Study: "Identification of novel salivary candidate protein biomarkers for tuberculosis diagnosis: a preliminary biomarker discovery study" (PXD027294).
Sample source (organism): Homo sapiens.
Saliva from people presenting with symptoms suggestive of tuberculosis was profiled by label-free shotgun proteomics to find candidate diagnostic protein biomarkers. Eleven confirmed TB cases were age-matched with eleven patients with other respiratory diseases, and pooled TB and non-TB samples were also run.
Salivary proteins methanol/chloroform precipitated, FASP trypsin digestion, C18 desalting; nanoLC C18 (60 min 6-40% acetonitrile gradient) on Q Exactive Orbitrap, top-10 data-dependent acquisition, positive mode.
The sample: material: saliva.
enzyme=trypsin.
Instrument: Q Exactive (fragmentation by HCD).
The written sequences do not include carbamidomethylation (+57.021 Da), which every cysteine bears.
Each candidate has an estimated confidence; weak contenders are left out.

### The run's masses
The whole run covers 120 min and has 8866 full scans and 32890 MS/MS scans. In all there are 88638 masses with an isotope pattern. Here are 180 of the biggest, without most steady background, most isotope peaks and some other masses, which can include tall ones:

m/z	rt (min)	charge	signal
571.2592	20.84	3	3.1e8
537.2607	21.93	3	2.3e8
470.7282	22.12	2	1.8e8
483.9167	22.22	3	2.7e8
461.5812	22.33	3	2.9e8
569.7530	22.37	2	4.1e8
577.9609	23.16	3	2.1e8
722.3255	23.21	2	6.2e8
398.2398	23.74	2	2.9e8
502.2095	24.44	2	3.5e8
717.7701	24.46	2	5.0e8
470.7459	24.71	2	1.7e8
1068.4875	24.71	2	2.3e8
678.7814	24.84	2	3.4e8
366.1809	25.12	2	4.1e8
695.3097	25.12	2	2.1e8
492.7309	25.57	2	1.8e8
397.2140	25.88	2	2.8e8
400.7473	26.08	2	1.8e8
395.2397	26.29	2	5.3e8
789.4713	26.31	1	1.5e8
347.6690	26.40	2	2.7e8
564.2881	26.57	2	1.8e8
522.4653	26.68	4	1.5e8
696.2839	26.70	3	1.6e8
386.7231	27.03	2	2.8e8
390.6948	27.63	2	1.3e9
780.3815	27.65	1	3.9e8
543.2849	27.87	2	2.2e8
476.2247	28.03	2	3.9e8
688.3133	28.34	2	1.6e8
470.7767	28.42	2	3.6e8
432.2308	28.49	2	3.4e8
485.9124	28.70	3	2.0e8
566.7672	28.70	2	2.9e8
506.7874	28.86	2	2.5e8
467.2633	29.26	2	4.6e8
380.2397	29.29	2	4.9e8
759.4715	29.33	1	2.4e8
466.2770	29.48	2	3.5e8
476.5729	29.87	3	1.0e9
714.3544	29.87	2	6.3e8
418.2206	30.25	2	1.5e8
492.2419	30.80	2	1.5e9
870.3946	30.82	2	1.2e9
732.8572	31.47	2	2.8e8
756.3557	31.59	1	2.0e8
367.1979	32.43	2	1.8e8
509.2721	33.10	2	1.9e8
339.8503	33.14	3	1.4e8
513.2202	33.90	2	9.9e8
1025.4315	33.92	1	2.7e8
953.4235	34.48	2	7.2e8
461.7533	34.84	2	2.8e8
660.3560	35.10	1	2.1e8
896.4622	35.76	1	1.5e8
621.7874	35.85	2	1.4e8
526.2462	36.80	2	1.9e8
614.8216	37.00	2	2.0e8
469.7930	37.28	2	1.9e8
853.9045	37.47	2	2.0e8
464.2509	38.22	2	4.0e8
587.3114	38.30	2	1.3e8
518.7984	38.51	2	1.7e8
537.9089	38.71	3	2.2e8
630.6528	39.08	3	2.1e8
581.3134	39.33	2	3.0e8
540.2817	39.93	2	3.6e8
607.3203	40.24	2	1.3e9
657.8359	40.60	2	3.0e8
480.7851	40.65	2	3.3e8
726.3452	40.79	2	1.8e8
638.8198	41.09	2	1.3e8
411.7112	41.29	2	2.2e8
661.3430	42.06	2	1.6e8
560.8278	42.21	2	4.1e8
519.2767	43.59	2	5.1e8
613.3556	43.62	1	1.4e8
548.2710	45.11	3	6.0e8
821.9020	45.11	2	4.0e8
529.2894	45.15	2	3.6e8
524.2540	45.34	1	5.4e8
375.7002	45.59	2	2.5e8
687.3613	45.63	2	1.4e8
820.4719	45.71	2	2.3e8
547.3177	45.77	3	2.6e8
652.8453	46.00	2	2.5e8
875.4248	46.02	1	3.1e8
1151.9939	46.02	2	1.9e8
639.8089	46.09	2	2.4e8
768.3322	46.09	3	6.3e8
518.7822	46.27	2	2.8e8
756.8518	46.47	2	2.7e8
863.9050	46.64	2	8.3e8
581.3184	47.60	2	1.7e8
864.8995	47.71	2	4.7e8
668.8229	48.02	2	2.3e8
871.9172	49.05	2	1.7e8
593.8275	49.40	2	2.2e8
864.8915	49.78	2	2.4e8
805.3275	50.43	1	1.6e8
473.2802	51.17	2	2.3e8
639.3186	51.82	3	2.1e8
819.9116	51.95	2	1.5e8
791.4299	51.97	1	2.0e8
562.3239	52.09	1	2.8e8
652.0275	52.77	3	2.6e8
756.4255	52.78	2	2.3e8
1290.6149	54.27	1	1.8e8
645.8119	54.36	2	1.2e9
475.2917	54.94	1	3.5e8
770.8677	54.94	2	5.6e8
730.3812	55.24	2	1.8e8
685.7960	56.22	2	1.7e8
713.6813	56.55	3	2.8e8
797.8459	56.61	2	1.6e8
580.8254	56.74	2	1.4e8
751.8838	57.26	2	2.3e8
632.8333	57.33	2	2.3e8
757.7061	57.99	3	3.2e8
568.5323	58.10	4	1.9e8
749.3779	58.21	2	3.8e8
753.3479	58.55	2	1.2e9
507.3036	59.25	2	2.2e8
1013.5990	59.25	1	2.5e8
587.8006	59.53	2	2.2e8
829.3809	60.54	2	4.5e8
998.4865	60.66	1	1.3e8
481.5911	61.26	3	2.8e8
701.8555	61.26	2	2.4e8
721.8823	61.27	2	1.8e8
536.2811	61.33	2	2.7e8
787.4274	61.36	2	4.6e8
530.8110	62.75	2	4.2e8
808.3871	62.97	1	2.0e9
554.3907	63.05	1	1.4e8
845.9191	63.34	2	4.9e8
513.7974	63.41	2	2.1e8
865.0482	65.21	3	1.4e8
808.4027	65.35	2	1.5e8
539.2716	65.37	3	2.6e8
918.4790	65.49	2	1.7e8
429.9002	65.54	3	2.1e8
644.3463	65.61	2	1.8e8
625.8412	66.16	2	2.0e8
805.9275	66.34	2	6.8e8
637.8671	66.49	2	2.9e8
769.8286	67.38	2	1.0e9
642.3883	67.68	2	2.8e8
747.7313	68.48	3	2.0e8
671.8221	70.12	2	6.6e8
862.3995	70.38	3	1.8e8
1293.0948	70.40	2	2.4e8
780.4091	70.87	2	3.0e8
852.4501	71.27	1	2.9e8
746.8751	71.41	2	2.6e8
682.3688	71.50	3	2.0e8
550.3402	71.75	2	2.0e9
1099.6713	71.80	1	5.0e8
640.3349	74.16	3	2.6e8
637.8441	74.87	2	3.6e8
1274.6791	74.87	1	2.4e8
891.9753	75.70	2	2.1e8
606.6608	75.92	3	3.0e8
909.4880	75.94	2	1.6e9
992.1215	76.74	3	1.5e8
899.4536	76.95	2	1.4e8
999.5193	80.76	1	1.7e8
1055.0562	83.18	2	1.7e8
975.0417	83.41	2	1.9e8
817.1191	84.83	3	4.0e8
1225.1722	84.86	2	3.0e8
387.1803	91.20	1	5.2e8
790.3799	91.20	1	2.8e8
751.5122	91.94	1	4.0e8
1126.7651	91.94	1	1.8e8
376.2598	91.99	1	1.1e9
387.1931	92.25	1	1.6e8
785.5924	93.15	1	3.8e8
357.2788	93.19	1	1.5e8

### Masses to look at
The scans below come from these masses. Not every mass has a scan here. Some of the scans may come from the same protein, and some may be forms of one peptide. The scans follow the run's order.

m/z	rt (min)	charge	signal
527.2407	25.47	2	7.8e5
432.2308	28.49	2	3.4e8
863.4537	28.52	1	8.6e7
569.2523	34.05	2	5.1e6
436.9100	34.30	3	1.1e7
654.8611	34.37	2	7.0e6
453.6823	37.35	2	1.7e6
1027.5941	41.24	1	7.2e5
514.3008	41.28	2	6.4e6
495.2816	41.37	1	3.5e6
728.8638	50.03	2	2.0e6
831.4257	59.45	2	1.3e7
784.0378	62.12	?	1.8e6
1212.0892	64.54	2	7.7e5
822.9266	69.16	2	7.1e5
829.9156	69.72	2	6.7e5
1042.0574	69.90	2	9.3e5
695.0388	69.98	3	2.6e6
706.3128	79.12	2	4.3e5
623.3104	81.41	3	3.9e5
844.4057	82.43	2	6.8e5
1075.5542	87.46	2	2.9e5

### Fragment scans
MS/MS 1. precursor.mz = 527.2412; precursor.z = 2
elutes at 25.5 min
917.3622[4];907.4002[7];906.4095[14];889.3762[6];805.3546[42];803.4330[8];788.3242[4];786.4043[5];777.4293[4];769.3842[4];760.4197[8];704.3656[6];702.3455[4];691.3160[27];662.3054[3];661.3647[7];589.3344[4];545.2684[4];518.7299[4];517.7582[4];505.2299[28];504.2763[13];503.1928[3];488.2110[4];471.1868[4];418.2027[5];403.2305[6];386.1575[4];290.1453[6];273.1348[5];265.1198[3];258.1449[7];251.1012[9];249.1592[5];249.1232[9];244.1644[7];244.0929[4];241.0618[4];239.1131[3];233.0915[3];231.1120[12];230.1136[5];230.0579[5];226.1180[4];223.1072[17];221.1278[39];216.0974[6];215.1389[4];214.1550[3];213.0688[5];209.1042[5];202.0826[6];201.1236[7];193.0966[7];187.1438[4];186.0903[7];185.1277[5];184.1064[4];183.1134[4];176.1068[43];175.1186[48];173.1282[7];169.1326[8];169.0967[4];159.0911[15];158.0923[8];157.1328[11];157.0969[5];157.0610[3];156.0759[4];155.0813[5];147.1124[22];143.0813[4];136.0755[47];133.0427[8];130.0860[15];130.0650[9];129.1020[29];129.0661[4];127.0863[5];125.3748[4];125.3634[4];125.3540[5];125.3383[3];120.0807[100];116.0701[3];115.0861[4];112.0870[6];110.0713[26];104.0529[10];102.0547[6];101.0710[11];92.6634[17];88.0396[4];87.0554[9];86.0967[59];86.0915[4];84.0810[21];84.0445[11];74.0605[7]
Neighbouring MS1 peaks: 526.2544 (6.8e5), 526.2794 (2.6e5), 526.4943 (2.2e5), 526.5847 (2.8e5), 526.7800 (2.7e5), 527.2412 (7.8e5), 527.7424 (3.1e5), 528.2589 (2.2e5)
Sequences that fit:
- FTNWSQDR (secure)
Labelled peaks: 74.0605 [immonium T] | 84.0445 [immonium Q-NH3] | 87.0554 [immonium N] | 88.0396 [immonium D] | 101.0710 [immonium Q] | 112.0870 [immonium R-NH3] | 120.0807 [immonium F] | 158.0923 [y(1)-NH3] | 159.0911 [immonium W] | 175.1186 [y(1)] | 221.1278 [a(2)] | 231.1120 [b(2)-H2O] | 249.1232 [b(2)] | 290.1453 [y(2)] | 418.2027 [y(3)] | 488.2110 [y(4)-NH3] | 505.2299 [y(4)] | 518.7299 [precursor-NH3++] | 691.3160 [y(5)] | 788.3242 [y(6)-NH3] | 805.3546 [y(6)] | 889.3762 [y(7)-NH3] | 906.4095 [y(7)]

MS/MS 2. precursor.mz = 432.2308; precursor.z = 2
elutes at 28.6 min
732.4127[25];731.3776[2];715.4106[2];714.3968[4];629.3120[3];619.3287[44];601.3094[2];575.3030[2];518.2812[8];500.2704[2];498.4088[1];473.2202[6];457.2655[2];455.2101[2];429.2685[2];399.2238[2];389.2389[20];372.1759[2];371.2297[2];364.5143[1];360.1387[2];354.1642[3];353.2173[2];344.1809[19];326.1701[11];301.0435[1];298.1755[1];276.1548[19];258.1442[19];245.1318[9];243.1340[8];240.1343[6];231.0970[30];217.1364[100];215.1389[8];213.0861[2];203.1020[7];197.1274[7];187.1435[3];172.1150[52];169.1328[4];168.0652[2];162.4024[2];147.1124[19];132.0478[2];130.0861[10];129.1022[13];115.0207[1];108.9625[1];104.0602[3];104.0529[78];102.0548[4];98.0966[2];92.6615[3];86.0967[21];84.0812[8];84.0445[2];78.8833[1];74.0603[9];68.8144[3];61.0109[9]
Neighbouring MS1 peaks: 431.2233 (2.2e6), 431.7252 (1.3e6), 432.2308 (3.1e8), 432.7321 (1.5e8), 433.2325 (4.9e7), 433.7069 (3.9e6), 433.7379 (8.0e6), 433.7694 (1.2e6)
Sequences that fit:
- MLTELEK (secure)
Labelled peaks: 74.0603 [immonium T] | 84.0445 [immonium E-H2O] | 84.0812 [immonium K-NH3] | 86.0967 [immonium L/I] | 102.0548 [immonium E] | 104.0529 [immonium M] | 129.1022 [y(1)-H2O] | 130.0861 [y(1)-NH3] | 147.1124 [y(1)] | 187.1435 [int(LT-CO)] | 197.1274 [int(LT-H2O)] | 203.1020 [int(TE-CO)] | 213.0861 [int(TE-H2O)] | 215.1389 [int(LT)] | 217.1364 [a(2)] | 231.0970 [int(TE)] | 243.1340 [int(EL)] | 245.1318 [b(2)] | 258.1442 [y(2)-H2O] | 276.1548 [y(2)] | 326.1701 [int(LTE-H2O)] | 344.1809 [int(LTE)] | 354.1642 [int(ELE-H2O)] | 371.2297 [y(3)-H2O] | 372.1759 [int(ELE)] | 389.2389 [y(3)] | 457.2655 [int(LTEL)] | 473.2202 [int(TELE)] | 500.2704 [y(4)-H2O] | 518.2812 [y(4)] | 619.3287 [y(5)] | 714.3968 [y(6)-H2O] | 732.4127 [y(6)]

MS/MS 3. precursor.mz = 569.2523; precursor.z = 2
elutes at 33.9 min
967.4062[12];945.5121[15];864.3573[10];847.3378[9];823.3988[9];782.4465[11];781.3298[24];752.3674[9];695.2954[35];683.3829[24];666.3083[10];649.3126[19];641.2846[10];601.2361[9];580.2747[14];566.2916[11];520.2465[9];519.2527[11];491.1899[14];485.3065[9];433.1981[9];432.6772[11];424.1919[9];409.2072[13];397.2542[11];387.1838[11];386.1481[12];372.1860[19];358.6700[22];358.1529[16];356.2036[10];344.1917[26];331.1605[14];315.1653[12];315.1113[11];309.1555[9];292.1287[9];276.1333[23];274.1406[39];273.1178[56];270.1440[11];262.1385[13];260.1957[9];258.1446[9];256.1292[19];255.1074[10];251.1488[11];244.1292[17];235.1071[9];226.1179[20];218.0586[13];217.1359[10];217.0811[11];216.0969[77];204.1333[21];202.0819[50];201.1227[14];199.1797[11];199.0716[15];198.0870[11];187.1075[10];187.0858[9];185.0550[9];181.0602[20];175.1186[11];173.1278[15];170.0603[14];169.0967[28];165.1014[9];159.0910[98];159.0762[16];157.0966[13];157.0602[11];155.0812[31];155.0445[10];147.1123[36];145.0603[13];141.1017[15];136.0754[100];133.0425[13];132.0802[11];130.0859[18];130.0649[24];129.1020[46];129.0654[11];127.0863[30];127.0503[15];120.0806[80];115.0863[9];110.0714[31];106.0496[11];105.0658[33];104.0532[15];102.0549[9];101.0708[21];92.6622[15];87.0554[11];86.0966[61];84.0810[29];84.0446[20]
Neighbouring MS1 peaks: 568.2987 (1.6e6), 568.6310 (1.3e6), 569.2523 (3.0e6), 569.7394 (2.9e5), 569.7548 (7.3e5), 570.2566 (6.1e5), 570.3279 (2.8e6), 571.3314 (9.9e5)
Sequences that fit:
- SQGVFQCGPAS (secure)
Labelled peaks: 84.0446 [immonium Q-NH3] | 101.0708 [immonium Q] | 106.0496 [y(1)] | 120.0806 [immonium F] | 133.0425 [immonium C(cam)] | 159.0762 [y(2)-H2O] | 198.0870 [b(2)-H2O] | 199.0716 [b(2)-NH3] | 216.0969 [b(2)] | 226.1179 [int(GPA)] | 255.1074 [b(3)-H2O] | 256.1292 [y(3)-H2O] | 273.1178 [b(3)] | 274.1406 [y(3)] | 315.1113 [int(CGP)] | 331.1605 [y(4)] | 344.1917 [a(4)] | 372.1860 [b(4)] | 386.1481 [int(CGPA)] | 491.1899 [y(5)] | 519.2527 [b(5)] | 601.2361 [y(6)-H2O] | 847.3378 [b(8)-NH3] | 864.3573 [b(8)]

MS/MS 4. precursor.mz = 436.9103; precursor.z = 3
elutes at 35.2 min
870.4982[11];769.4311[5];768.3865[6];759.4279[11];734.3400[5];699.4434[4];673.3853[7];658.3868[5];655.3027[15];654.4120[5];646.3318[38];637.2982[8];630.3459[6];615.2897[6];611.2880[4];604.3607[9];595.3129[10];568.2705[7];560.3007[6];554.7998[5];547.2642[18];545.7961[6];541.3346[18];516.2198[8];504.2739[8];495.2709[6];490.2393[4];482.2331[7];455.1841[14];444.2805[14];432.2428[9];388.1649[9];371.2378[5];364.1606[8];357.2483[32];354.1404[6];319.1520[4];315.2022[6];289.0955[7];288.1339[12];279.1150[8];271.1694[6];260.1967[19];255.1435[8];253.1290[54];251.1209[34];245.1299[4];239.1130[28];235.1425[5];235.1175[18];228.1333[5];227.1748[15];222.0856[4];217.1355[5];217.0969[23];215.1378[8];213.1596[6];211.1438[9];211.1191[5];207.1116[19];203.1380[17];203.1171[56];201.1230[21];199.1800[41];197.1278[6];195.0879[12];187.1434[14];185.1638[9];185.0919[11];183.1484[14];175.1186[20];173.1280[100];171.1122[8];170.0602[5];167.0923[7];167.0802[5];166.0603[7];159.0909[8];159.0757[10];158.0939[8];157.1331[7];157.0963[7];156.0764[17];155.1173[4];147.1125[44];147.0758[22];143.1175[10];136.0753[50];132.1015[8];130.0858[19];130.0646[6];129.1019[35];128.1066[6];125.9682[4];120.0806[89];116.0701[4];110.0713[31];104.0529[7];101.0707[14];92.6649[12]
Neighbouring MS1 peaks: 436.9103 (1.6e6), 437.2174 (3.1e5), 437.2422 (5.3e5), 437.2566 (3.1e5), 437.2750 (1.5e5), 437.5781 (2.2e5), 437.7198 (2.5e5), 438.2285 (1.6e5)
Sequences that fit:
- TVTHTDLPSPLK (secure)
Labelled peaks: 110.0713 [immonium H] | 129.1019 [y(1)-H2O] | 130.0858 [y(1)-NH3] | 147.1125 [y(1)] | 173.1280 [a(2)] | 201.1230 [b(2)] | 260.1967 [y(2)] | 271.1694 [y(5)++] | 319.1520 [b(6)-H2O++] | 354.1404 [int(HTD)] | 357.2483 [y(3)] | 444.2805 [y(4)] | 455.1841 [int(THTD)] | 495.2709 [y(9)-H2O++] | 504.2739 [y(9)++] | 541.3346 [y(5)] | 545.7961 [y(10)-H2O++] | 554.7998 [y(10)++] | 637.2982 [b(6)-H2O] | 654.4120 [y(6)] | 655.3027 [b(6)] | 768.3865 [b(7)] | 870.4982 [y(8)]

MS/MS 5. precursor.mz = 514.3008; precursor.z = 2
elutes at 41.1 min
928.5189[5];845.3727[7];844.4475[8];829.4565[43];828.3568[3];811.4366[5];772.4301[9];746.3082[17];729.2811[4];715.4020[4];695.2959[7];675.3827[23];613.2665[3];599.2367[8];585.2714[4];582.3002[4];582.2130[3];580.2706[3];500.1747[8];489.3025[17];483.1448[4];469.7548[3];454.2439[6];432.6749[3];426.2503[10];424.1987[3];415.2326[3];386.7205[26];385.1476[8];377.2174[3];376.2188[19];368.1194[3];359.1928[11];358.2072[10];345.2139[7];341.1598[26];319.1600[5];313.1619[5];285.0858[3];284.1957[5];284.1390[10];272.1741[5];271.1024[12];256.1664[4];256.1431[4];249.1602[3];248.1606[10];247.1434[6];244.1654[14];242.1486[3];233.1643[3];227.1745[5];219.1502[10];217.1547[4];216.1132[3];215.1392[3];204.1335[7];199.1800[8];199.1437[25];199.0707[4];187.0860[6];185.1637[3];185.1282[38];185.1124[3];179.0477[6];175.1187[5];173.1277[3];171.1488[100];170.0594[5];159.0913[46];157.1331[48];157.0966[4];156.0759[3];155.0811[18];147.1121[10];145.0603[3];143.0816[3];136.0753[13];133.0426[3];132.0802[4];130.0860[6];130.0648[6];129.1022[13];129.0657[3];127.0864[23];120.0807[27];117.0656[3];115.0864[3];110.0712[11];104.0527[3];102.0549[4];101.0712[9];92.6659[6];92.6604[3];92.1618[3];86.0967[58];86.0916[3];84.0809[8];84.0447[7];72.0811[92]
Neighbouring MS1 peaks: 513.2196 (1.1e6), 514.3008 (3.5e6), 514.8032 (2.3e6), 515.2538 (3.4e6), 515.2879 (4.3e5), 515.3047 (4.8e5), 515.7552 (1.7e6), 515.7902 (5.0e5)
Sequences that fit:
- VVGPWIQTK (secure)
Labelled peaks: 72.0811 [immonium V] | 84.0447 [immonium Q-NH3] | 84.0809 [immonium K-NH3] | 86.0967 [immonium L/I] | 101.0712 [immonium Q] | 127.0864 [int(GP-CO)] | 129.1022 [y(1)-H2O] | 130.0860 [y(1)-NH3] | 147.1121 [y(1)] | 155.0811 [int(GP)] | 157.0966 [int(VG)] | 159.0913 [immonium W] | 171.1488 [a(2)] | 199.1437 [b(2)] | 242.1486 [int(IQ)] | 248.1606 [y(2)] | 256.1431 [int(PW-CO)] | 256.1664 [b(3)] | 284.1390 [int(PW)] | 341.1598 [int(GPW)] | 358.2072 [y(3)-H2O] | 359.1928 [y(3)-NH3] | 376.2188 [y(3)] | 386.7205 [y(6)++] | 415.2326 [y(7)++] | 454.2439 [int(GPWI)] | 489.3025 [y(4)] | 675.3827 [y(5)] | 772.4301 [y(6)] | 829.4565 [y(7)] | 928.5189 [y(8)]

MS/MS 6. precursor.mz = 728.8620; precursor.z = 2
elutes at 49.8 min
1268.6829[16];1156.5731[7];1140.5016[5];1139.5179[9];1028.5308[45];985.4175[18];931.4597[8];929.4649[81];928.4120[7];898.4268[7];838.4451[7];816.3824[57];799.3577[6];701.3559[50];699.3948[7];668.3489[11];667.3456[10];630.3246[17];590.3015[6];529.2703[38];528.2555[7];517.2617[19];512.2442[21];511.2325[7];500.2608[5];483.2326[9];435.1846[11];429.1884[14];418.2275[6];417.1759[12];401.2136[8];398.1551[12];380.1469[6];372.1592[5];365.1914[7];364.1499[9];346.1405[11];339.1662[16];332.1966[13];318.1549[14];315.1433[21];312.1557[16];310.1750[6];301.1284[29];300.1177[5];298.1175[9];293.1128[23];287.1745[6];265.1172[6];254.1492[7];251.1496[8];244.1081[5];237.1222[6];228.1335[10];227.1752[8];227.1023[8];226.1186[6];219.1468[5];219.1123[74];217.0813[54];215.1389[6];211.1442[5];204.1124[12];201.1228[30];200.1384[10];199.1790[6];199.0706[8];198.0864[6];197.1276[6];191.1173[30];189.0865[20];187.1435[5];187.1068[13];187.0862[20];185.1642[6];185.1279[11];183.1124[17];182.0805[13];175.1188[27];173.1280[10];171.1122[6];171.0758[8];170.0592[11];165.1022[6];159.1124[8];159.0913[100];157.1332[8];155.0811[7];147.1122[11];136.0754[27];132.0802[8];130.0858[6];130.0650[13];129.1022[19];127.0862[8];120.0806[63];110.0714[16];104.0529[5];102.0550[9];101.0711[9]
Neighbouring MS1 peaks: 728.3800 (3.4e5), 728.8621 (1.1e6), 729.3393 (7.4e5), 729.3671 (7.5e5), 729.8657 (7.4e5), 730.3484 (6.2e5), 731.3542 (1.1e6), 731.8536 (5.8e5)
Sequences that fit:
- GGWQVLDATPQER (secure)
Labelled peaks: 101.0711 [immonium Q] | 102.0550 [immonium E] | 159.0913 [immonium W] | 175.1188 [y(1)] | 301.1284 [b(3)] | 429.1884 [b(4)] | 500.2608 [a(5)] | 511.2325 [b(5)-NH3] | 512.2442 [y(4)-NH3] | 528.2555 [b(5)] | 529.2703 [y(4)] | 630.3246 [y(5)] | 701.3559 [y(6)] | 799.3577 [y(7)-NH3] | 816.3824 [y(7)] | 929.4649 [y(8)] | 1028.5308 [y(9)]

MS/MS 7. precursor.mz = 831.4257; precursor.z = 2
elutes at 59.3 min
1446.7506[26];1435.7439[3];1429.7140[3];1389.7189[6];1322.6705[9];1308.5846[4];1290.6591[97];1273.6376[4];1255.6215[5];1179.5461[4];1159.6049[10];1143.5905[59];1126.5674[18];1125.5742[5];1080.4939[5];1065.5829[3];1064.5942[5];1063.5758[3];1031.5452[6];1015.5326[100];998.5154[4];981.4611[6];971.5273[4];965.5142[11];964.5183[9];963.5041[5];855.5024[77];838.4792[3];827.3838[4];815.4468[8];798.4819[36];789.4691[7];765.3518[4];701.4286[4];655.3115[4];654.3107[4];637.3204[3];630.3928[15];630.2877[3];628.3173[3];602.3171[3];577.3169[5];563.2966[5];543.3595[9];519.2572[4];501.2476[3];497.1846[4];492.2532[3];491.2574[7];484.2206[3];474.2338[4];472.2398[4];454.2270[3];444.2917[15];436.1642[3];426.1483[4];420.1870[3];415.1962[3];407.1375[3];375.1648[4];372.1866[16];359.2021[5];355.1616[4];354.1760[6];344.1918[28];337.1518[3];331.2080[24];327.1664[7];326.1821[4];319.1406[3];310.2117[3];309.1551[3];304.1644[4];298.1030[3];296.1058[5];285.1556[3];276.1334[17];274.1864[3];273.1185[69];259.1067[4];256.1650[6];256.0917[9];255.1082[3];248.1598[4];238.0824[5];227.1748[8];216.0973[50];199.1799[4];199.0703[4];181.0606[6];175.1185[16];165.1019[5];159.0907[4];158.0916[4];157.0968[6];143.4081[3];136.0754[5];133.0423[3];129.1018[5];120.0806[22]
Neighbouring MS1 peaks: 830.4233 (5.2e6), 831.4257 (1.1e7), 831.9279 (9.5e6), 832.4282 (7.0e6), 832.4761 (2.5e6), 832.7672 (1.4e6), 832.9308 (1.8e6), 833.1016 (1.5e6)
Against scan 3, the neutral mass is about 524.35 Da heavier. Recurring here: that scan's b(2), b(3), b(4) and b(5). Shifted by that mass: that scan's y(1) to 630.3928 (y(6) here), y(3) to 798.4819 (y(8) here), y(4) to 855.5024 (y(9) here), y(5) to 1015.5326 (y(10) here).
Sequences that fit:
- SQGVFQCGPASVIGVR (secure)
Labelled peaks: 120.0806 [immonium F] | 129.1018 [int(GV-CO)] | 133.0423 [immonium C(cam)] | 157.0968 [int(GV)] | 158.0916 [y(1)-NH3] | 175.1185 [y(1)] | 199.0703 [b(2)-NH3] | 216.0973 [b(2)] | 255.1082 [b(3)-H2O] | 256.0917 [b(3)-NH3] | 273.1185 [b(3)] | 274.1864 [y(2)] | 276.1334 [int(FQ)] | 285.1556 [int(QGV)] | 304.1644 [int(GVF)] | 331.2080 [y(3)] | 344.1918 [a(4)] | 354.1760 [b(4)-H2O] | 355.1616 [b(4)-NH3] | 372.1866 [b(4)] | 436.1642 [int(FQC)] | 444.2917 [y(4)] | 491.2574 [a(5)] | 501.2476 [b(5)-H2O] | 519.2572 [b(5)] | 543.3595 [y(5)] | 563.2966 [y(11)-H2O++] | 630.2877 [b(6)-NH3] | 630.3928 [y(6)] | 637.3204 [y(12)-NH3++] | 701.4286 [y(7)] | 798.4819 [y(8)] | 838.4792 [y(9)-NH3] | 855.5024 [y(9)] | 998.5154 [y(10)-NH3] | 1015.5326 [y(10)] | 1125.5742 [y(11)-H2O] | 1126.5674 [y(11)-NH3] | 1143.5905 [y(11)] | 1273.6376 [y(12)-NH3] | 1290.6591 [y(12)] | 1389.7189 [y(13)] | 1429.7140 [y(14)-NH3] | 1446.7506 [y(14)]

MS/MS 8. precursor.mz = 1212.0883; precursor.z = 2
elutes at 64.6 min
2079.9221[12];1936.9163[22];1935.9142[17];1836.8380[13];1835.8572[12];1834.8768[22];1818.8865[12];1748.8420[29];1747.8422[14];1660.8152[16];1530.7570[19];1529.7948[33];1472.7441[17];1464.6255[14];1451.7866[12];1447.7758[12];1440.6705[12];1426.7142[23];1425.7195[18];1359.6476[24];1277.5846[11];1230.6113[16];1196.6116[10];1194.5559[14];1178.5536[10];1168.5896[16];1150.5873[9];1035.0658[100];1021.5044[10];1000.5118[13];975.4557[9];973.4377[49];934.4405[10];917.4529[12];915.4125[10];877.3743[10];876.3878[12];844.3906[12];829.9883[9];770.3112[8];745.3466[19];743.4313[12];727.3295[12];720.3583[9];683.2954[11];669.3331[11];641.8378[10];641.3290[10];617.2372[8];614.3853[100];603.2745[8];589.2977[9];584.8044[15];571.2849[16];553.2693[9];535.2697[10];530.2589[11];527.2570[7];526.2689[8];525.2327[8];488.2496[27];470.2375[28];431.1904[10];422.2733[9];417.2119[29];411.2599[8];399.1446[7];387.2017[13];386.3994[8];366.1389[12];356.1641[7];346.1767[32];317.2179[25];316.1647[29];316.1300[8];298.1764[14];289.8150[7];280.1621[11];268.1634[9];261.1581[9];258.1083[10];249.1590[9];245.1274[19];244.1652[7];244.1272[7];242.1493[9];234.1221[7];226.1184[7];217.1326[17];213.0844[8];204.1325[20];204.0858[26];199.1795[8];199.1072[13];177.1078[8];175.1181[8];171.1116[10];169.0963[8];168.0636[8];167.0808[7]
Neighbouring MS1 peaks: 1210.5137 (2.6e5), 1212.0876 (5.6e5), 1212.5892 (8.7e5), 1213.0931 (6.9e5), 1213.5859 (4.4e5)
Sequences that fit:
- TPFAATSSMGLETEEQEPSIIGK (secure)
Labelled peaks: 171.1116 [a(2)] | 199.1072 [b(2)] | 204.1325 [y(2)] | 226.1184 [int(AAT-H2O)] | 244.1272 [int(AAT)] | 298.1764 [int(PSI)] | 316.1647 [int(PFA)] | 317.2179 [y(3)] | 346.1767 [b(3)] | 387.2017 [int(PFAA)] | 411.2599 [int(PSII)] | 417.2119 [b(4)] | 470.2375 [b(5)-H2O] | 488.2496 [b(5)] | 571.2849 [b(6)-H2O] | 589.2977 [b(6)] | 614.3853 [y(6)] | 743.4313 [y(7)] | 745.3466 [b(8)-H2O] | 876.3878 [b(9)-H2O] | 1000.5118 [y(9)] | 1230.6113 [y(11)] | 1359.6476 [y(12)] | 1472.7441 [y(13)] | 1529.7948 [y(14)] | 1660.8152 [y(15)] | 1747.8422 [y(16)] | 1748.8420 [y(16) iso1] | 1834.8768 [y(17)] | 1935.9142 [y(18)] | 1936.9163 [y(18) iso1]

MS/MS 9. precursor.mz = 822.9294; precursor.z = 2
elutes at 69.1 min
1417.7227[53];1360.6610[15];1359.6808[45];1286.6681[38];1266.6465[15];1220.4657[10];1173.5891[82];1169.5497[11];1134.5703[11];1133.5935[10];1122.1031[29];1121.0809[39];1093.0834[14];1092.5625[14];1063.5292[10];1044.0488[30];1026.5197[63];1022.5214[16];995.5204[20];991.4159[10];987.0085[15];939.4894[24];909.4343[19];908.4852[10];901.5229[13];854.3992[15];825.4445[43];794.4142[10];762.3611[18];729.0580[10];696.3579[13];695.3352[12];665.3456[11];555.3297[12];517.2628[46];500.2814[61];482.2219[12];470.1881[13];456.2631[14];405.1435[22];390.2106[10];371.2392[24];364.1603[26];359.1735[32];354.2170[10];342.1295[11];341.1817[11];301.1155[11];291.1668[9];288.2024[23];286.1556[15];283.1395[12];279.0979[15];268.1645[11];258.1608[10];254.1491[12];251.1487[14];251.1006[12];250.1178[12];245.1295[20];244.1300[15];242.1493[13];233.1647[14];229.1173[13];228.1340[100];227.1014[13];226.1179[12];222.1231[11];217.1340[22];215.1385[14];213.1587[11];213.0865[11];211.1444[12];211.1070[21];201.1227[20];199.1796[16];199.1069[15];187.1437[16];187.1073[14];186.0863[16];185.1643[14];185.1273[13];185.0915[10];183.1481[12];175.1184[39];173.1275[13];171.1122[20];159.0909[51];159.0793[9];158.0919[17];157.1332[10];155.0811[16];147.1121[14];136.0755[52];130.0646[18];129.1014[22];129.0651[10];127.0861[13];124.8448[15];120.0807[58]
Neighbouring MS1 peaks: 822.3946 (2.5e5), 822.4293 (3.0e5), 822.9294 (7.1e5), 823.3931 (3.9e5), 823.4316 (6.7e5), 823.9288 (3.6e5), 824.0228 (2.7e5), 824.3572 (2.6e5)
Sequences that fit:
- VQMLFSNPLDEPVR (probable)
Labelled peaks: 120.0807 [immonium F] | 158.0919 [y(1)-NH3] | 175.1184 [y(1)] | 211.1070 [b(2)-NH3] | 228.1340 [b(2)] | 342.1295 [int(DEP)] | 359.1735 [b(3)] | 371.2392 [y(3)] | 500.2814 [y(4)] | 825.4445 [y(7)] | 939.4894 [y(8)] | 1026.5197 [y(9)] | 1173.5891 [y(10)] | 1286.6681 [y(11)] | 1417.7227 [y(12)]

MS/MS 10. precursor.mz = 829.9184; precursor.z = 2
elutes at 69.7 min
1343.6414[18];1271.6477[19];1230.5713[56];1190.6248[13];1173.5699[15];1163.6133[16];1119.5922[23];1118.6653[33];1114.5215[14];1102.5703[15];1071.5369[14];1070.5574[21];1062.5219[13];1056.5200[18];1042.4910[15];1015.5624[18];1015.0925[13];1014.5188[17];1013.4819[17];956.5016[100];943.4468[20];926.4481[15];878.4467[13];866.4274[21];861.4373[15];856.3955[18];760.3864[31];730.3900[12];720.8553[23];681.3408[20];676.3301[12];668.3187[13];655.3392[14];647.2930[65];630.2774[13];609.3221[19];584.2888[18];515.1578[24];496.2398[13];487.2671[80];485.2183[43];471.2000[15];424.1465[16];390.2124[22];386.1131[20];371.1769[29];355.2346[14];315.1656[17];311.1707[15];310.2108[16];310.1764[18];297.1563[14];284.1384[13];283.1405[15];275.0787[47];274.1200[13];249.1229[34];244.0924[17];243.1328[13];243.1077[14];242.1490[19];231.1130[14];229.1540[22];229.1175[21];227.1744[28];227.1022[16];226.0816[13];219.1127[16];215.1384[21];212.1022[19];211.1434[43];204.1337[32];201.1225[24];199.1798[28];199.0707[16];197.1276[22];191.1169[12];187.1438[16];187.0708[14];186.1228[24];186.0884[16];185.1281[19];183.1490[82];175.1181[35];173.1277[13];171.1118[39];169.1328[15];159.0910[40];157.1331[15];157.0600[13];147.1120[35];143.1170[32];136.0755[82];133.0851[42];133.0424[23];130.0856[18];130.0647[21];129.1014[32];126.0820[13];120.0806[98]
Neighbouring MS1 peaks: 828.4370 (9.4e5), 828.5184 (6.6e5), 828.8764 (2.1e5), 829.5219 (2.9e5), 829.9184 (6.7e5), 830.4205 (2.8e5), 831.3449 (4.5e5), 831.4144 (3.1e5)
Sequences that fit:
- FAPICNPVLCPWGK (probable)
Labelled peaks: 120.0806 [immonium F] | 129.1014 [y(1)-H2O] | 130.0856 [y(1)-NH3] | 133.0424 [immonium C(cam)] | 147.1120 [y(1)] | 159.0910 [immonium W] | 186.1228 [y(2)-H2O] | 191.1169 [a(2)] | 204.1337 [y(2)] | 219.1127 [b(2)] | 310.2108 [int(PVL)] | 311.1707 [int(NPV)] | 390.2124 [y(3)] | 471.2000 [int(CNPV)] | 485.2183 [int(PICN)] | 487.2671 [y(4)] | 630.2774 [y(5)-NH3] | 647.2930 [y(5)] | 681.3408 [int(PICNPV)] | 720.8553 [y(12)++] | 760.3864 [y(6)] | 956.5016 [y(8)] | 1070.5574 [y(9)] | 1230.5713 [y(10)] | 1343.6414 [y(11)]

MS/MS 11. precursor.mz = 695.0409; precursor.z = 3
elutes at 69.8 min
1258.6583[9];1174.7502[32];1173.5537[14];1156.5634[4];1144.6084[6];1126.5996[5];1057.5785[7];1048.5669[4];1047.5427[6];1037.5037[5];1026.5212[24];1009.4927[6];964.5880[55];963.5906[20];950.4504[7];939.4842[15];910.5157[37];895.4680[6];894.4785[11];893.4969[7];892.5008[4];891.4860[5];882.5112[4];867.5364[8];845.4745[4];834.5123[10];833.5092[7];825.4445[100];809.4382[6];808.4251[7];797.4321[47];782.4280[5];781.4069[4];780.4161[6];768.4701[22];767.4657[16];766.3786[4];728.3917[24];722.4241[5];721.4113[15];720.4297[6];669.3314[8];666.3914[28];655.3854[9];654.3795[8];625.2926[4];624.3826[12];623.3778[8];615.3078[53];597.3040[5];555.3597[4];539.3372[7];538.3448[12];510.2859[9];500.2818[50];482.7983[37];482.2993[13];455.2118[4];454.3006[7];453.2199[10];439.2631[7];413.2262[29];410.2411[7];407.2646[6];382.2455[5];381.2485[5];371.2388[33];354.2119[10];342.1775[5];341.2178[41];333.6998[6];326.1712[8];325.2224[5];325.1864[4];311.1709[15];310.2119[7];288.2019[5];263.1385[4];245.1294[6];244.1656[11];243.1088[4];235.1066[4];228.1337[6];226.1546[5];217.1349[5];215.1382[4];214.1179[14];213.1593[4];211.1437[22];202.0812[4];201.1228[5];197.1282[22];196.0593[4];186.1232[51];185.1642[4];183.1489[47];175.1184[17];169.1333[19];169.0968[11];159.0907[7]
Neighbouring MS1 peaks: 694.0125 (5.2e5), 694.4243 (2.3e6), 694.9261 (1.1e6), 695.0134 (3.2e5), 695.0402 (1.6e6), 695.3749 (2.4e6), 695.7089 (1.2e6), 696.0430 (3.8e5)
Compared with scan 9, this peptide measures about 438.26 Da heavier. Shared peaks include that scan's y(1), y(3), y(4), y(7), y(8) and y(9). Shifted by that mass: scan 9's b(2) to 666.3914 (b(6) here), b(3) to 797.4321 (b(7) here).
Sequences that fit:
- KPVNVQMLFSNPLDEPVR (secure)
Labelled peaks: 169.1333 [int(PV-CO)] | 175.1184 [y(1)] | 183.1489 [int(PL-CO)] | 186.1232 [y(3)++] | 197.1282 [int(PV)] | 202.0812 [int(SN)] | 211.1437 [int(PL)] | 217.1349 [int(ML-CO)] | 226.1546 [b(2)] | 228.1337 [int(VQ)] | 235.1066 [int(FS)] | 245.1294 [int(ML)] | 325.1864 [b(6)-NH3++] | 325.2224 [b(3)] | 326.1712 [int(PLD)] | 333.6998 [b(6)++] | 342.1775 [int(NVQ)] | 354.2119 [y(3)-NH3] | 371.2388 [y(3)] | 410.2411 [int(PVNV)] | 413.2262 [y(7)++] | 439.2631 [b(4)] | 455.2118 [int(PLDE)] | 500.2818 [y(4)] | 615.3078 [y(5)] | 666.3914 [b(6)] | 728.3917 [y(6)] | 797.4321 [b(7)] | 808.4251 [y(7)-NH3] | 825.4445 [y(7)] | 892.5008 [b(8)-H2O] | 893.4969 [b(8)-NH3] | 910.5157 [b(8)] | 939.4842 [y(8)] | 1009.4927 [y(9)-NH3] | 1026.5212 [y(9)] | 1057.5785 [b(9)] | 1126.5996 [b(10)-H2O] | 1144.6084 [b(10)] | 1156.5634 [y(10)-NH3] | 1258.6583 [b(11)]
Likely co-fragmented peptide: NVPLPVIAELPPK (2+), giving 214.1179 [b(2)] | 244.1656 [y(2)] | 311.1709 [b(3)] | 341.2178 [y(3)] | 454.3006 [y(4)] | 654.3795 [y(6)] | 767.4657 [y(7)] | 963.5906 [y(9)]

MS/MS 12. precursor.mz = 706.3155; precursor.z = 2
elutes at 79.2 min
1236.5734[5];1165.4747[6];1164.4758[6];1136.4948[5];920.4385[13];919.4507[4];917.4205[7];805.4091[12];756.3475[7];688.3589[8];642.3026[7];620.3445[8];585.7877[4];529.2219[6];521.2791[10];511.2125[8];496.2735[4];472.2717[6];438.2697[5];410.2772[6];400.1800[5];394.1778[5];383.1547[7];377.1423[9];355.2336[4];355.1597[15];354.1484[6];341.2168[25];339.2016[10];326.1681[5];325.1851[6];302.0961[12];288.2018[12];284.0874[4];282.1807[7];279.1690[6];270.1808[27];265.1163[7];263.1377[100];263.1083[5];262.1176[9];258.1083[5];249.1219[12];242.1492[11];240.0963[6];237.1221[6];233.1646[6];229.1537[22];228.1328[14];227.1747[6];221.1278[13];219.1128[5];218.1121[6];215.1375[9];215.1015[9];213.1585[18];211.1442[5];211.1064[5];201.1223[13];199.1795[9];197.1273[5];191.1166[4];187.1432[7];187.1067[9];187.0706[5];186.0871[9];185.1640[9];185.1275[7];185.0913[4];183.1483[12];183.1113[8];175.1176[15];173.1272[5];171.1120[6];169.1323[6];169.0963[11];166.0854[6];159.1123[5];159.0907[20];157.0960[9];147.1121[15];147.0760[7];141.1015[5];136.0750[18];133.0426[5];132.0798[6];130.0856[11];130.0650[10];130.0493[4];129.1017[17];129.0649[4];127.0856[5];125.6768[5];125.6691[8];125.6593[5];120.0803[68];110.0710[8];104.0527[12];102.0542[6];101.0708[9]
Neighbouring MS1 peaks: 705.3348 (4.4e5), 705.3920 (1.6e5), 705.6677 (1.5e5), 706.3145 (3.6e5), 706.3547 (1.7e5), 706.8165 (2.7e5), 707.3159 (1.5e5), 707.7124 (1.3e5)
Sequences that fit:
- EGDVQLNFDMPF (secure)
Labelled peaks: 101.0708 [immonium Q] | 102.0542 [a(1)] | 104.0527 [immonium M] | 120.0803 [immonium F] | 166.0854 [y(1)] | 187.0706 [b(2)] | 263.1377 [y(2)] | 284.0874 [b(3)-H2O] | 302.0961 [b(3)] | 341.2168 [int(VQL)] | 377.1423 [int(NFD)] | 383.1547 [b(4)-H2O] | 394.1778 [y(3)] | 400.1800 [int(GDVQ)] | 511.2125 [b(5)-H2O] | 529.2219 [b(5)] | 642.3026 [b(6)] | 756.3475 [b(7)]

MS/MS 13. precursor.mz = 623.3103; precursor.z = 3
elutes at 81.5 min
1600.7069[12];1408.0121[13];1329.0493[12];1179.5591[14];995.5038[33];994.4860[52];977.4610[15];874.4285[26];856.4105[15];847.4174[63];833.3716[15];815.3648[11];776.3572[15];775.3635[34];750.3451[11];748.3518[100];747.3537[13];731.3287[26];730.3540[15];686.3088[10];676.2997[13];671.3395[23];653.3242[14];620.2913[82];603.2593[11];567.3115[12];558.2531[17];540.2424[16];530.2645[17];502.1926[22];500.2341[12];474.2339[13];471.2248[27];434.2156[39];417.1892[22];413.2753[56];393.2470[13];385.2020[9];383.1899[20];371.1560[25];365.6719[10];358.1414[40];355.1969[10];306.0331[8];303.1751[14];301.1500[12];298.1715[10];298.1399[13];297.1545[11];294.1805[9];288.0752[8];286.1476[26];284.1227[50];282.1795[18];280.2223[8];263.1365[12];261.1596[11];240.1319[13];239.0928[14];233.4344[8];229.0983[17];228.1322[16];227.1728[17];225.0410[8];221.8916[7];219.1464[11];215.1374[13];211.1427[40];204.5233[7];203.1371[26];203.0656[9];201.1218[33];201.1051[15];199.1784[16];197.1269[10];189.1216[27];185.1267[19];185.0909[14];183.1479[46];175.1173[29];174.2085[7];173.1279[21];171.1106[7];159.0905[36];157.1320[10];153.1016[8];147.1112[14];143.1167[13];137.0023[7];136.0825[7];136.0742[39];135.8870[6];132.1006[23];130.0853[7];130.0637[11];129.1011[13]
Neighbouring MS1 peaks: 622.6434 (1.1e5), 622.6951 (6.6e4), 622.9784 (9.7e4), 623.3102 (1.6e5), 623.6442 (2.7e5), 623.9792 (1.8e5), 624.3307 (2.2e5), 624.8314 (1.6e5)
Sequences that fit:
- VTGFSPADVFVQWMQR (secure)
Labelled peaks: 159.0905 [immonium W] | 173.1279 [a(2)] | 175.1173 [y(1)] | 201.1218 [b(2)] | 240.1319 [b(3)-H2O] | 284.1227 [int(PAD)] | 286.1476 [y(2)-NH3] | 303.1751 [y(2)] | 371.1560 [int(SPAD)] | 383.1899 [int(PADV)] | 417.1892 [y(3)-NH3] | 434.2156 [y(3)] | 474.2339 [b(5)-H2O] | 603.2593 [y(4)-NH3] | 620.2913 [y(4)] | 731.3287 [y(5)-NH3] | 748.3518 [y(5)] | 775.3635 [b(8)] | 847.4174 [y(6)] | 856.4105 [b(9)-H2O] | 874.4285 [b(9)] | 977.4610 [y(7)-NH3] | 994.4860 [y(7)]

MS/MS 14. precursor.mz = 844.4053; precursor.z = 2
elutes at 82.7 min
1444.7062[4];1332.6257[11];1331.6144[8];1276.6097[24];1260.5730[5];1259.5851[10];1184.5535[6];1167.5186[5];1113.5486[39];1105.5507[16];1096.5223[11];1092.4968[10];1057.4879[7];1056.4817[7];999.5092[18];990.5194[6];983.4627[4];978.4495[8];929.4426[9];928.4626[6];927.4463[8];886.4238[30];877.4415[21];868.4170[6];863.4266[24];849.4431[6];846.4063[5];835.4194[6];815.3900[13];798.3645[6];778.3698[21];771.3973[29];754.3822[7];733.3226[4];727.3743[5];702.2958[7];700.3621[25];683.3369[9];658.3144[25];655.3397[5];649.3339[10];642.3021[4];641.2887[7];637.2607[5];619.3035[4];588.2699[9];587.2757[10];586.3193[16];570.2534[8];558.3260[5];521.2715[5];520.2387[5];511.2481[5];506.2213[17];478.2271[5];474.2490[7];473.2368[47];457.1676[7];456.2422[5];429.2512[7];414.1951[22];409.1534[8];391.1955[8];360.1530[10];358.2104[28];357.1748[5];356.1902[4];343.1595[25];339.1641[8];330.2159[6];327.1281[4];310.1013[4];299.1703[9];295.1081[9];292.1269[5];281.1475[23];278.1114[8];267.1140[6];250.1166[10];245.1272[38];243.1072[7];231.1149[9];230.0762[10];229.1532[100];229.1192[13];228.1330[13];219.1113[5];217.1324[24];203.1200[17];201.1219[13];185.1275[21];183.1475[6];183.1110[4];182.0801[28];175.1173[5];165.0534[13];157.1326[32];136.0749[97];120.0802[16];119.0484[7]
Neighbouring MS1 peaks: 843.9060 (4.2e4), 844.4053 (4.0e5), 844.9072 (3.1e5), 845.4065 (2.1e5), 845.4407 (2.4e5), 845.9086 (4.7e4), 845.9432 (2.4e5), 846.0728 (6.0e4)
Sequences that fit:
- QNLFQEAEEFLYR selected as M+1 (uncertain)
- QN[+0.9840]LFQEAEEFLYR (outside chance)
- Q[+0.9840]NLFQEAEEFLYR (outside chance)
Labelled peaks, assuming the first: 120.0802 [immonium F] | 136.0749 [immonium Y] | 175.1173 [y(1)] | 243.1072 [b(2)] | 339.1641 [b(3)-NH3] | 356.1902 [b(3)] | 520.2387 [y(8)-NH3++] | 727.3743 [y(5)] | 927.4463 [y(7)] | 1056.4817 [y(8)] | 1057.4879 [y(8) iso1] | 1167.5186 [y(9)-NH3] | 1184.5535 [y(9)] | 1331.6144 [y(10)] | 1332.6257 [b(11)-NH3] | 1444.7062 [y(11)]

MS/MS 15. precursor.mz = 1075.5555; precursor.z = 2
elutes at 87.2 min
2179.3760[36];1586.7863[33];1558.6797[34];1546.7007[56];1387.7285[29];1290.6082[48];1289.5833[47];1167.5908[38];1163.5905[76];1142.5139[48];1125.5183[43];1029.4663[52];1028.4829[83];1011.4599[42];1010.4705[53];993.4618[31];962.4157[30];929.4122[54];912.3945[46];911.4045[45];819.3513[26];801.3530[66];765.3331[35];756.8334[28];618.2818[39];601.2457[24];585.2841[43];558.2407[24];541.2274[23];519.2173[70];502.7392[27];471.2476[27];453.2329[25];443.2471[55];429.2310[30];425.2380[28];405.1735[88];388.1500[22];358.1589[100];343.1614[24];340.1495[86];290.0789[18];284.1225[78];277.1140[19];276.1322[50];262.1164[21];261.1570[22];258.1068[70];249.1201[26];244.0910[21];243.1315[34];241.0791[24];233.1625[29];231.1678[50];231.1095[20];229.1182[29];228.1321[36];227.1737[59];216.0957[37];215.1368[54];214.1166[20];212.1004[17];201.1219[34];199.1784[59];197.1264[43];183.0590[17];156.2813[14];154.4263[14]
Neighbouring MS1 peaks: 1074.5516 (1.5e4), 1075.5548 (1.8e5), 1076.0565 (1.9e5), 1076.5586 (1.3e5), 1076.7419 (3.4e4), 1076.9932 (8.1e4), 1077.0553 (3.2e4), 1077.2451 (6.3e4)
Sequences that fit:
- ELDINTDGAVNFQEFLILV (secure)
Labelled peaks: 215.1368 [a(2)] | 228.1321 [int(GAV)] | 231.1678 [y(2)] | 243.1315 [b(2)] | 244.0910 [int(DGA)] | 340.1495 [b(3)-H2O] | 358.1589 [b(3)] | 405.1735 [int(FQE)] | 443.2471 [a(4)] | 453.2329 [b(4)-H2O] | 471.2476 [b(4)] | 519.2173 [int(NFQE)] | 585.2841 [b(5)] | 801.3530 [b(7)] | 911.4045 [b(9)-H2O] | 912.3945 [b(9)-NH3] | 929.4122 [b(9)] | 1010.4705 [b(10)-H2O] | 1011.4599 [b(10)-NH3] | 1028.4829 [b(10)] | 1142.5139 [b(11)] | 1289.5833 [b(12)] | 1546.7007 [b(14)]

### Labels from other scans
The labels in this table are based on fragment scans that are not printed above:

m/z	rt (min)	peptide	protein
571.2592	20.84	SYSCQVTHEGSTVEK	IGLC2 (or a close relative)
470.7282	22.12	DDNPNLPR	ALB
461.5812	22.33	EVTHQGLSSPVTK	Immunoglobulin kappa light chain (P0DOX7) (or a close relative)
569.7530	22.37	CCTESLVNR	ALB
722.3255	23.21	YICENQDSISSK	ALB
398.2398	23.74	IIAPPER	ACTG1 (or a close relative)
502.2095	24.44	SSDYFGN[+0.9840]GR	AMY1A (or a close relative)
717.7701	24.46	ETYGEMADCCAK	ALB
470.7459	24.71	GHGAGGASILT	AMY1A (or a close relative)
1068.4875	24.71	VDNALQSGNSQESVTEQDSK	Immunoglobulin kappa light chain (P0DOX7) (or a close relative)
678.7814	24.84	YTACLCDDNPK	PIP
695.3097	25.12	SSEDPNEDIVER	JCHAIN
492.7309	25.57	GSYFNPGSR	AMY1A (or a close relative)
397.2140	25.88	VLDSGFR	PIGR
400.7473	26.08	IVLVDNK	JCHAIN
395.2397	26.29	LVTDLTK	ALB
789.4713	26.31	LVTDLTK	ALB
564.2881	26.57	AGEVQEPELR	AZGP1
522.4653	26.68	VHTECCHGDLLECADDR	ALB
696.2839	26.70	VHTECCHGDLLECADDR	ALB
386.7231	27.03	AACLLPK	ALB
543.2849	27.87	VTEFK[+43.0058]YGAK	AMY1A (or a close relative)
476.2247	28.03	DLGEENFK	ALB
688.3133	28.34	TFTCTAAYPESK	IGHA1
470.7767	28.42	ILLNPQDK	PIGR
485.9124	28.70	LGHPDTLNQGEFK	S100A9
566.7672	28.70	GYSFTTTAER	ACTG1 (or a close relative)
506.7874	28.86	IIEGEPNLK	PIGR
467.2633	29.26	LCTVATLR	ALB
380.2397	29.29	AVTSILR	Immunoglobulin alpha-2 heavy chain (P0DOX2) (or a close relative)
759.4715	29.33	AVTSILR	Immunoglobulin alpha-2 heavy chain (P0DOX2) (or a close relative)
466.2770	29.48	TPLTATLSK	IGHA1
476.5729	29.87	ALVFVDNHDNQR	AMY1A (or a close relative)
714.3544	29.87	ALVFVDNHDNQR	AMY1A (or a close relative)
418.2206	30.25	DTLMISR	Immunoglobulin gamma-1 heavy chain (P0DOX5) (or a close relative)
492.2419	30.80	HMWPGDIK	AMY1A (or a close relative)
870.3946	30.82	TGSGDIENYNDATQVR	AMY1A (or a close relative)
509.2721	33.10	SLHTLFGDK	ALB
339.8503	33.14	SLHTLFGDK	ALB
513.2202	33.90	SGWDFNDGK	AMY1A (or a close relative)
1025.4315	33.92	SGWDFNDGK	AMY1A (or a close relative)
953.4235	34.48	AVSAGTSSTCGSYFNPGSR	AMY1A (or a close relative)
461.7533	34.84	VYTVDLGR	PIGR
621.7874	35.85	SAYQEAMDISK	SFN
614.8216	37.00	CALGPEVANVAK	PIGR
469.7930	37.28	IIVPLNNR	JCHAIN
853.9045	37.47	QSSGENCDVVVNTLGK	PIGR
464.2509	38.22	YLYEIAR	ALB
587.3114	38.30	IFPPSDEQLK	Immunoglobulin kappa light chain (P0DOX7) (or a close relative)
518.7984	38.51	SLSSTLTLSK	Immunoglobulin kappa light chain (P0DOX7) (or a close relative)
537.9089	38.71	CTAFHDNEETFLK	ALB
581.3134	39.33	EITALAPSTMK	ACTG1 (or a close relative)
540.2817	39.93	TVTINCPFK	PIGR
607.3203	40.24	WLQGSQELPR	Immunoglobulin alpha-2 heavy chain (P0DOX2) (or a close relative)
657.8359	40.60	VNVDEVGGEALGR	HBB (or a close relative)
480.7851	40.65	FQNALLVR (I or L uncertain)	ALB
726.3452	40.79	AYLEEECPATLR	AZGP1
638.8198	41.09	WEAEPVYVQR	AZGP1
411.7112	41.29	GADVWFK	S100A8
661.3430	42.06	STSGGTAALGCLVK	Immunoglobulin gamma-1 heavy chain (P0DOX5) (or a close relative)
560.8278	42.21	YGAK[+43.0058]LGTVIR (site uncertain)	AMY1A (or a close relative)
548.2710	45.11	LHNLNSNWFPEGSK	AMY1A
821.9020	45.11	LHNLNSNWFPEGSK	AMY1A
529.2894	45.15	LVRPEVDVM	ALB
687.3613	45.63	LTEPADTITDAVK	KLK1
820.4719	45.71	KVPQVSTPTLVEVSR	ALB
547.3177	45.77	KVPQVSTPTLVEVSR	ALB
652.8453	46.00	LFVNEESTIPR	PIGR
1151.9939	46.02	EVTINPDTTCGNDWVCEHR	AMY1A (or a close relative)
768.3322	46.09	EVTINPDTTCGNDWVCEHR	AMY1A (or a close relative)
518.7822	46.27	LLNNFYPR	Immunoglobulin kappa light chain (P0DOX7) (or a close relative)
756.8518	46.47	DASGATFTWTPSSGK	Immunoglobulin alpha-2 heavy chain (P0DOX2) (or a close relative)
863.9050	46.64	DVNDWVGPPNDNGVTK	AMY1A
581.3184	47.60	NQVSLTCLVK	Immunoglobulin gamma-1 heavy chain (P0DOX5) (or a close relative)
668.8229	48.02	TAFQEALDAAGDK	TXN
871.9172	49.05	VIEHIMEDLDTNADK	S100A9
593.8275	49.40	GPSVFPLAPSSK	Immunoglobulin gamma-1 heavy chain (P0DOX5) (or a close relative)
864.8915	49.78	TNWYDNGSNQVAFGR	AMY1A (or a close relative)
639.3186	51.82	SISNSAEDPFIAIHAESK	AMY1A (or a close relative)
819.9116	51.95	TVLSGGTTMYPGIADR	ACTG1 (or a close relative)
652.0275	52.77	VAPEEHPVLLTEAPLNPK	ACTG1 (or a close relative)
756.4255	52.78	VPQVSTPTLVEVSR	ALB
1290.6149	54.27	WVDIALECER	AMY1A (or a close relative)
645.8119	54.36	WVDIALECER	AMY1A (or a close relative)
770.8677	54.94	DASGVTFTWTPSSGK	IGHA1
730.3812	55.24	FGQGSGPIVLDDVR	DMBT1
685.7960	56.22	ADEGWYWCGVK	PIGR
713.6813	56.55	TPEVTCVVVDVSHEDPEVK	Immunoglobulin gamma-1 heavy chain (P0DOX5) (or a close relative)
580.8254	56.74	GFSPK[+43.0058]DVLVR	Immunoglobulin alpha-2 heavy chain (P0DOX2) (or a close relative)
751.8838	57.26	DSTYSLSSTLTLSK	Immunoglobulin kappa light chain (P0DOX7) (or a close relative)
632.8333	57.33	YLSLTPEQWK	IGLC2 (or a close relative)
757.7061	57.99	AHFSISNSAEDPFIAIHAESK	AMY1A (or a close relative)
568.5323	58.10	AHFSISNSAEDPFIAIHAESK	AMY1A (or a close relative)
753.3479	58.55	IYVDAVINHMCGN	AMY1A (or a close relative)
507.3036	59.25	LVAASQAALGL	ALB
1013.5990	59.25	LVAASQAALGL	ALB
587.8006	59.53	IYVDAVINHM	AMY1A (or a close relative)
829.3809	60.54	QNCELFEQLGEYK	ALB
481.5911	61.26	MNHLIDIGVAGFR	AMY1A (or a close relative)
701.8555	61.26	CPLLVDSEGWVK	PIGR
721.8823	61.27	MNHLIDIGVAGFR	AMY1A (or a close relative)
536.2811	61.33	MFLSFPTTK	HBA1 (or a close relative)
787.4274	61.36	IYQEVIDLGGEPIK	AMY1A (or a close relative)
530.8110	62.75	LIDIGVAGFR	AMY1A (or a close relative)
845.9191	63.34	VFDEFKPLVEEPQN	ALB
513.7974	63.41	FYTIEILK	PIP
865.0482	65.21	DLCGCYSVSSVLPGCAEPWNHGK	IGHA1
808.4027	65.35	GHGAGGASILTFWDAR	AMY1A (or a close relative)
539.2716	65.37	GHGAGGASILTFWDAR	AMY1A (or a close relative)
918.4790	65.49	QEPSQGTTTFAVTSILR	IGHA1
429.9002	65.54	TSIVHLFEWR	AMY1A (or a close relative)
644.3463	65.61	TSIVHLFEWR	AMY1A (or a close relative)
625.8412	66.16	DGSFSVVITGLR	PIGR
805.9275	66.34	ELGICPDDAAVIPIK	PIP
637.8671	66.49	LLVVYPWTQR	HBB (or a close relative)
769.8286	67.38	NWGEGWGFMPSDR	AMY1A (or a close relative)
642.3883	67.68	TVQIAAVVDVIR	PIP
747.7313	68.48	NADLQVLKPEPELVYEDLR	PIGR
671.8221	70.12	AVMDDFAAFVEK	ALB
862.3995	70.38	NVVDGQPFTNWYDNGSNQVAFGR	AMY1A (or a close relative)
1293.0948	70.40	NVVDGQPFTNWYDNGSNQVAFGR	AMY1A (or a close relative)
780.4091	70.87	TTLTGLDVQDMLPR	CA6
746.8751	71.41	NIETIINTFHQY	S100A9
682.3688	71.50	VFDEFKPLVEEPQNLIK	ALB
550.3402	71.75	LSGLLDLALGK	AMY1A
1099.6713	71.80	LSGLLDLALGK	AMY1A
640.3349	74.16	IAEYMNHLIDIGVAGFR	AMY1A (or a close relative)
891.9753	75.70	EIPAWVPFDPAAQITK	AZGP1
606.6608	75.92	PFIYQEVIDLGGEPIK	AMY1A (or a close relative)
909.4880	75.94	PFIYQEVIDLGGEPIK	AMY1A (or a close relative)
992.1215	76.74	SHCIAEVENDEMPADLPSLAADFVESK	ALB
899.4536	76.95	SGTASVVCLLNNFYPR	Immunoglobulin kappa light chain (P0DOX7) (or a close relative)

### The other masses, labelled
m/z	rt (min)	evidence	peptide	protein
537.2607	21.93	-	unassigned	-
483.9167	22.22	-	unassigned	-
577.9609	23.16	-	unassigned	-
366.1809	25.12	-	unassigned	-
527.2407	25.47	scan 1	FTNWSQDR	CHI3L2
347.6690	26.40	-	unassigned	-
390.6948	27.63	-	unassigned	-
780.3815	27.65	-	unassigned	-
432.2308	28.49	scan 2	MLTELEK	S100A8
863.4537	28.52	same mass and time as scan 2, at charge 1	MLTELEK	S100A8
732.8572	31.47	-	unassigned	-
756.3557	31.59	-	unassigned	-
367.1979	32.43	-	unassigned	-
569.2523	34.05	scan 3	SQGVFQCGPAS	TGM3
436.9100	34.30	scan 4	TVTHTDLPSPLK	IGHM (or a close relative)
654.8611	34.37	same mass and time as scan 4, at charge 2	TVTHTDLPSPLK	IGHM (or a close relative)
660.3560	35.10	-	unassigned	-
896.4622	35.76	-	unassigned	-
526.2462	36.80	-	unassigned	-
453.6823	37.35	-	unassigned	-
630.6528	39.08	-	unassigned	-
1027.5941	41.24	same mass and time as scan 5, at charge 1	VVGPWIQTK	ACTN4
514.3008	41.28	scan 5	VVGPWIQTK	ACTN4
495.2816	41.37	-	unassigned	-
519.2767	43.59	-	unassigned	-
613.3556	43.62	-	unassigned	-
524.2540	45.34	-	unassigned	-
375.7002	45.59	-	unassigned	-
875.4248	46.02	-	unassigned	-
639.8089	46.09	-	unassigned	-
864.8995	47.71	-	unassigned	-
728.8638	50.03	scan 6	GGWQVLDATPQER	TGM3
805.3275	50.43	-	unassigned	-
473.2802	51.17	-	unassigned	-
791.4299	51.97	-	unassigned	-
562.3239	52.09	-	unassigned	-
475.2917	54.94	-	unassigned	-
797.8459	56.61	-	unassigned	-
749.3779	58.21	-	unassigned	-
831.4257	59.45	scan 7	SQGVFQCGPASVIGVR	TGM3
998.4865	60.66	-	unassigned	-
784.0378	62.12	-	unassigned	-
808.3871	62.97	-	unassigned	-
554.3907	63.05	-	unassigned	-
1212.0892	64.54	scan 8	TPFAATSSMGLETEEQEPSIIGK	TGM3
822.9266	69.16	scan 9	VQMLFSNPLDEPVR	TGM3
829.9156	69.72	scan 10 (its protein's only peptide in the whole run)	FAPICNPVLCPWGK	ESD (rests on one peptide)
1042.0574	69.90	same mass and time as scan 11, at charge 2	KPVNVQMLFSNPLDEPVR	TGM3
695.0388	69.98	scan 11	KPVNVQMLFSNPLDEPVR	TGM3
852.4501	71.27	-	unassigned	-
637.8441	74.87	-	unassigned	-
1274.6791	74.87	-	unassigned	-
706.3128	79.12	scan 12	EGDVQLNFDMPF	TGM3
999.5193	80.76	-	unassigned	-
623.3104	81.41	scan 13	VTGFSPADVFVQWMQR	IGHM (or a close relative)
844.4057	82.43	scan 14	QNLFQEAEEFLYR selected as M+1 (only a guess)	PSME2, if the peptide is right
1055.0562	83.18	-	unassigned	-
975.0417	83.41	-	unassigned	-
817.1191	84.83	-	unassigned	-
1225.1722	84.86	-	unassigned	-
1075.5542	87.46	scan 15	ELDINTDGAVNFQEFLILV	S100A8
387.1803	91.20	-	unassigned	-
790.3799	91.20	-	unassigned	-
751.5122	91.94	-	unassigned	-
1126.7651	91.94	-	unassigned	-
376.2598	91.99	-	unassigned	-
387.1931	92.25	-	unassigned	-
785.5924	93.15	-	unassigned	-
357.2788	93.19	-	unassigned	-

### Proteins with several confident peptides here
- Scans 2 and 15: 2 peptides of Protein S100-A8 (S100A8, P05109). These scans cover residues 1-7 and 57-75 of its 93 residues.
- Scans 3, 6, 7, 8, 9, 11 and 12: 7 peptides of Protein-glutamine gamma-glutamyltransferase E (TGM3, Q08188). These scans cover residues 348-388, 464-486 and 609-626 of its 693 residues.
- Scans 4 and 13: 2 peptides of Immunoglobulin heavy constant mu (IGHM, P01871). These scans cover residues 304-315 and 353-368 of its 474 residues. Each could also come from a close relative.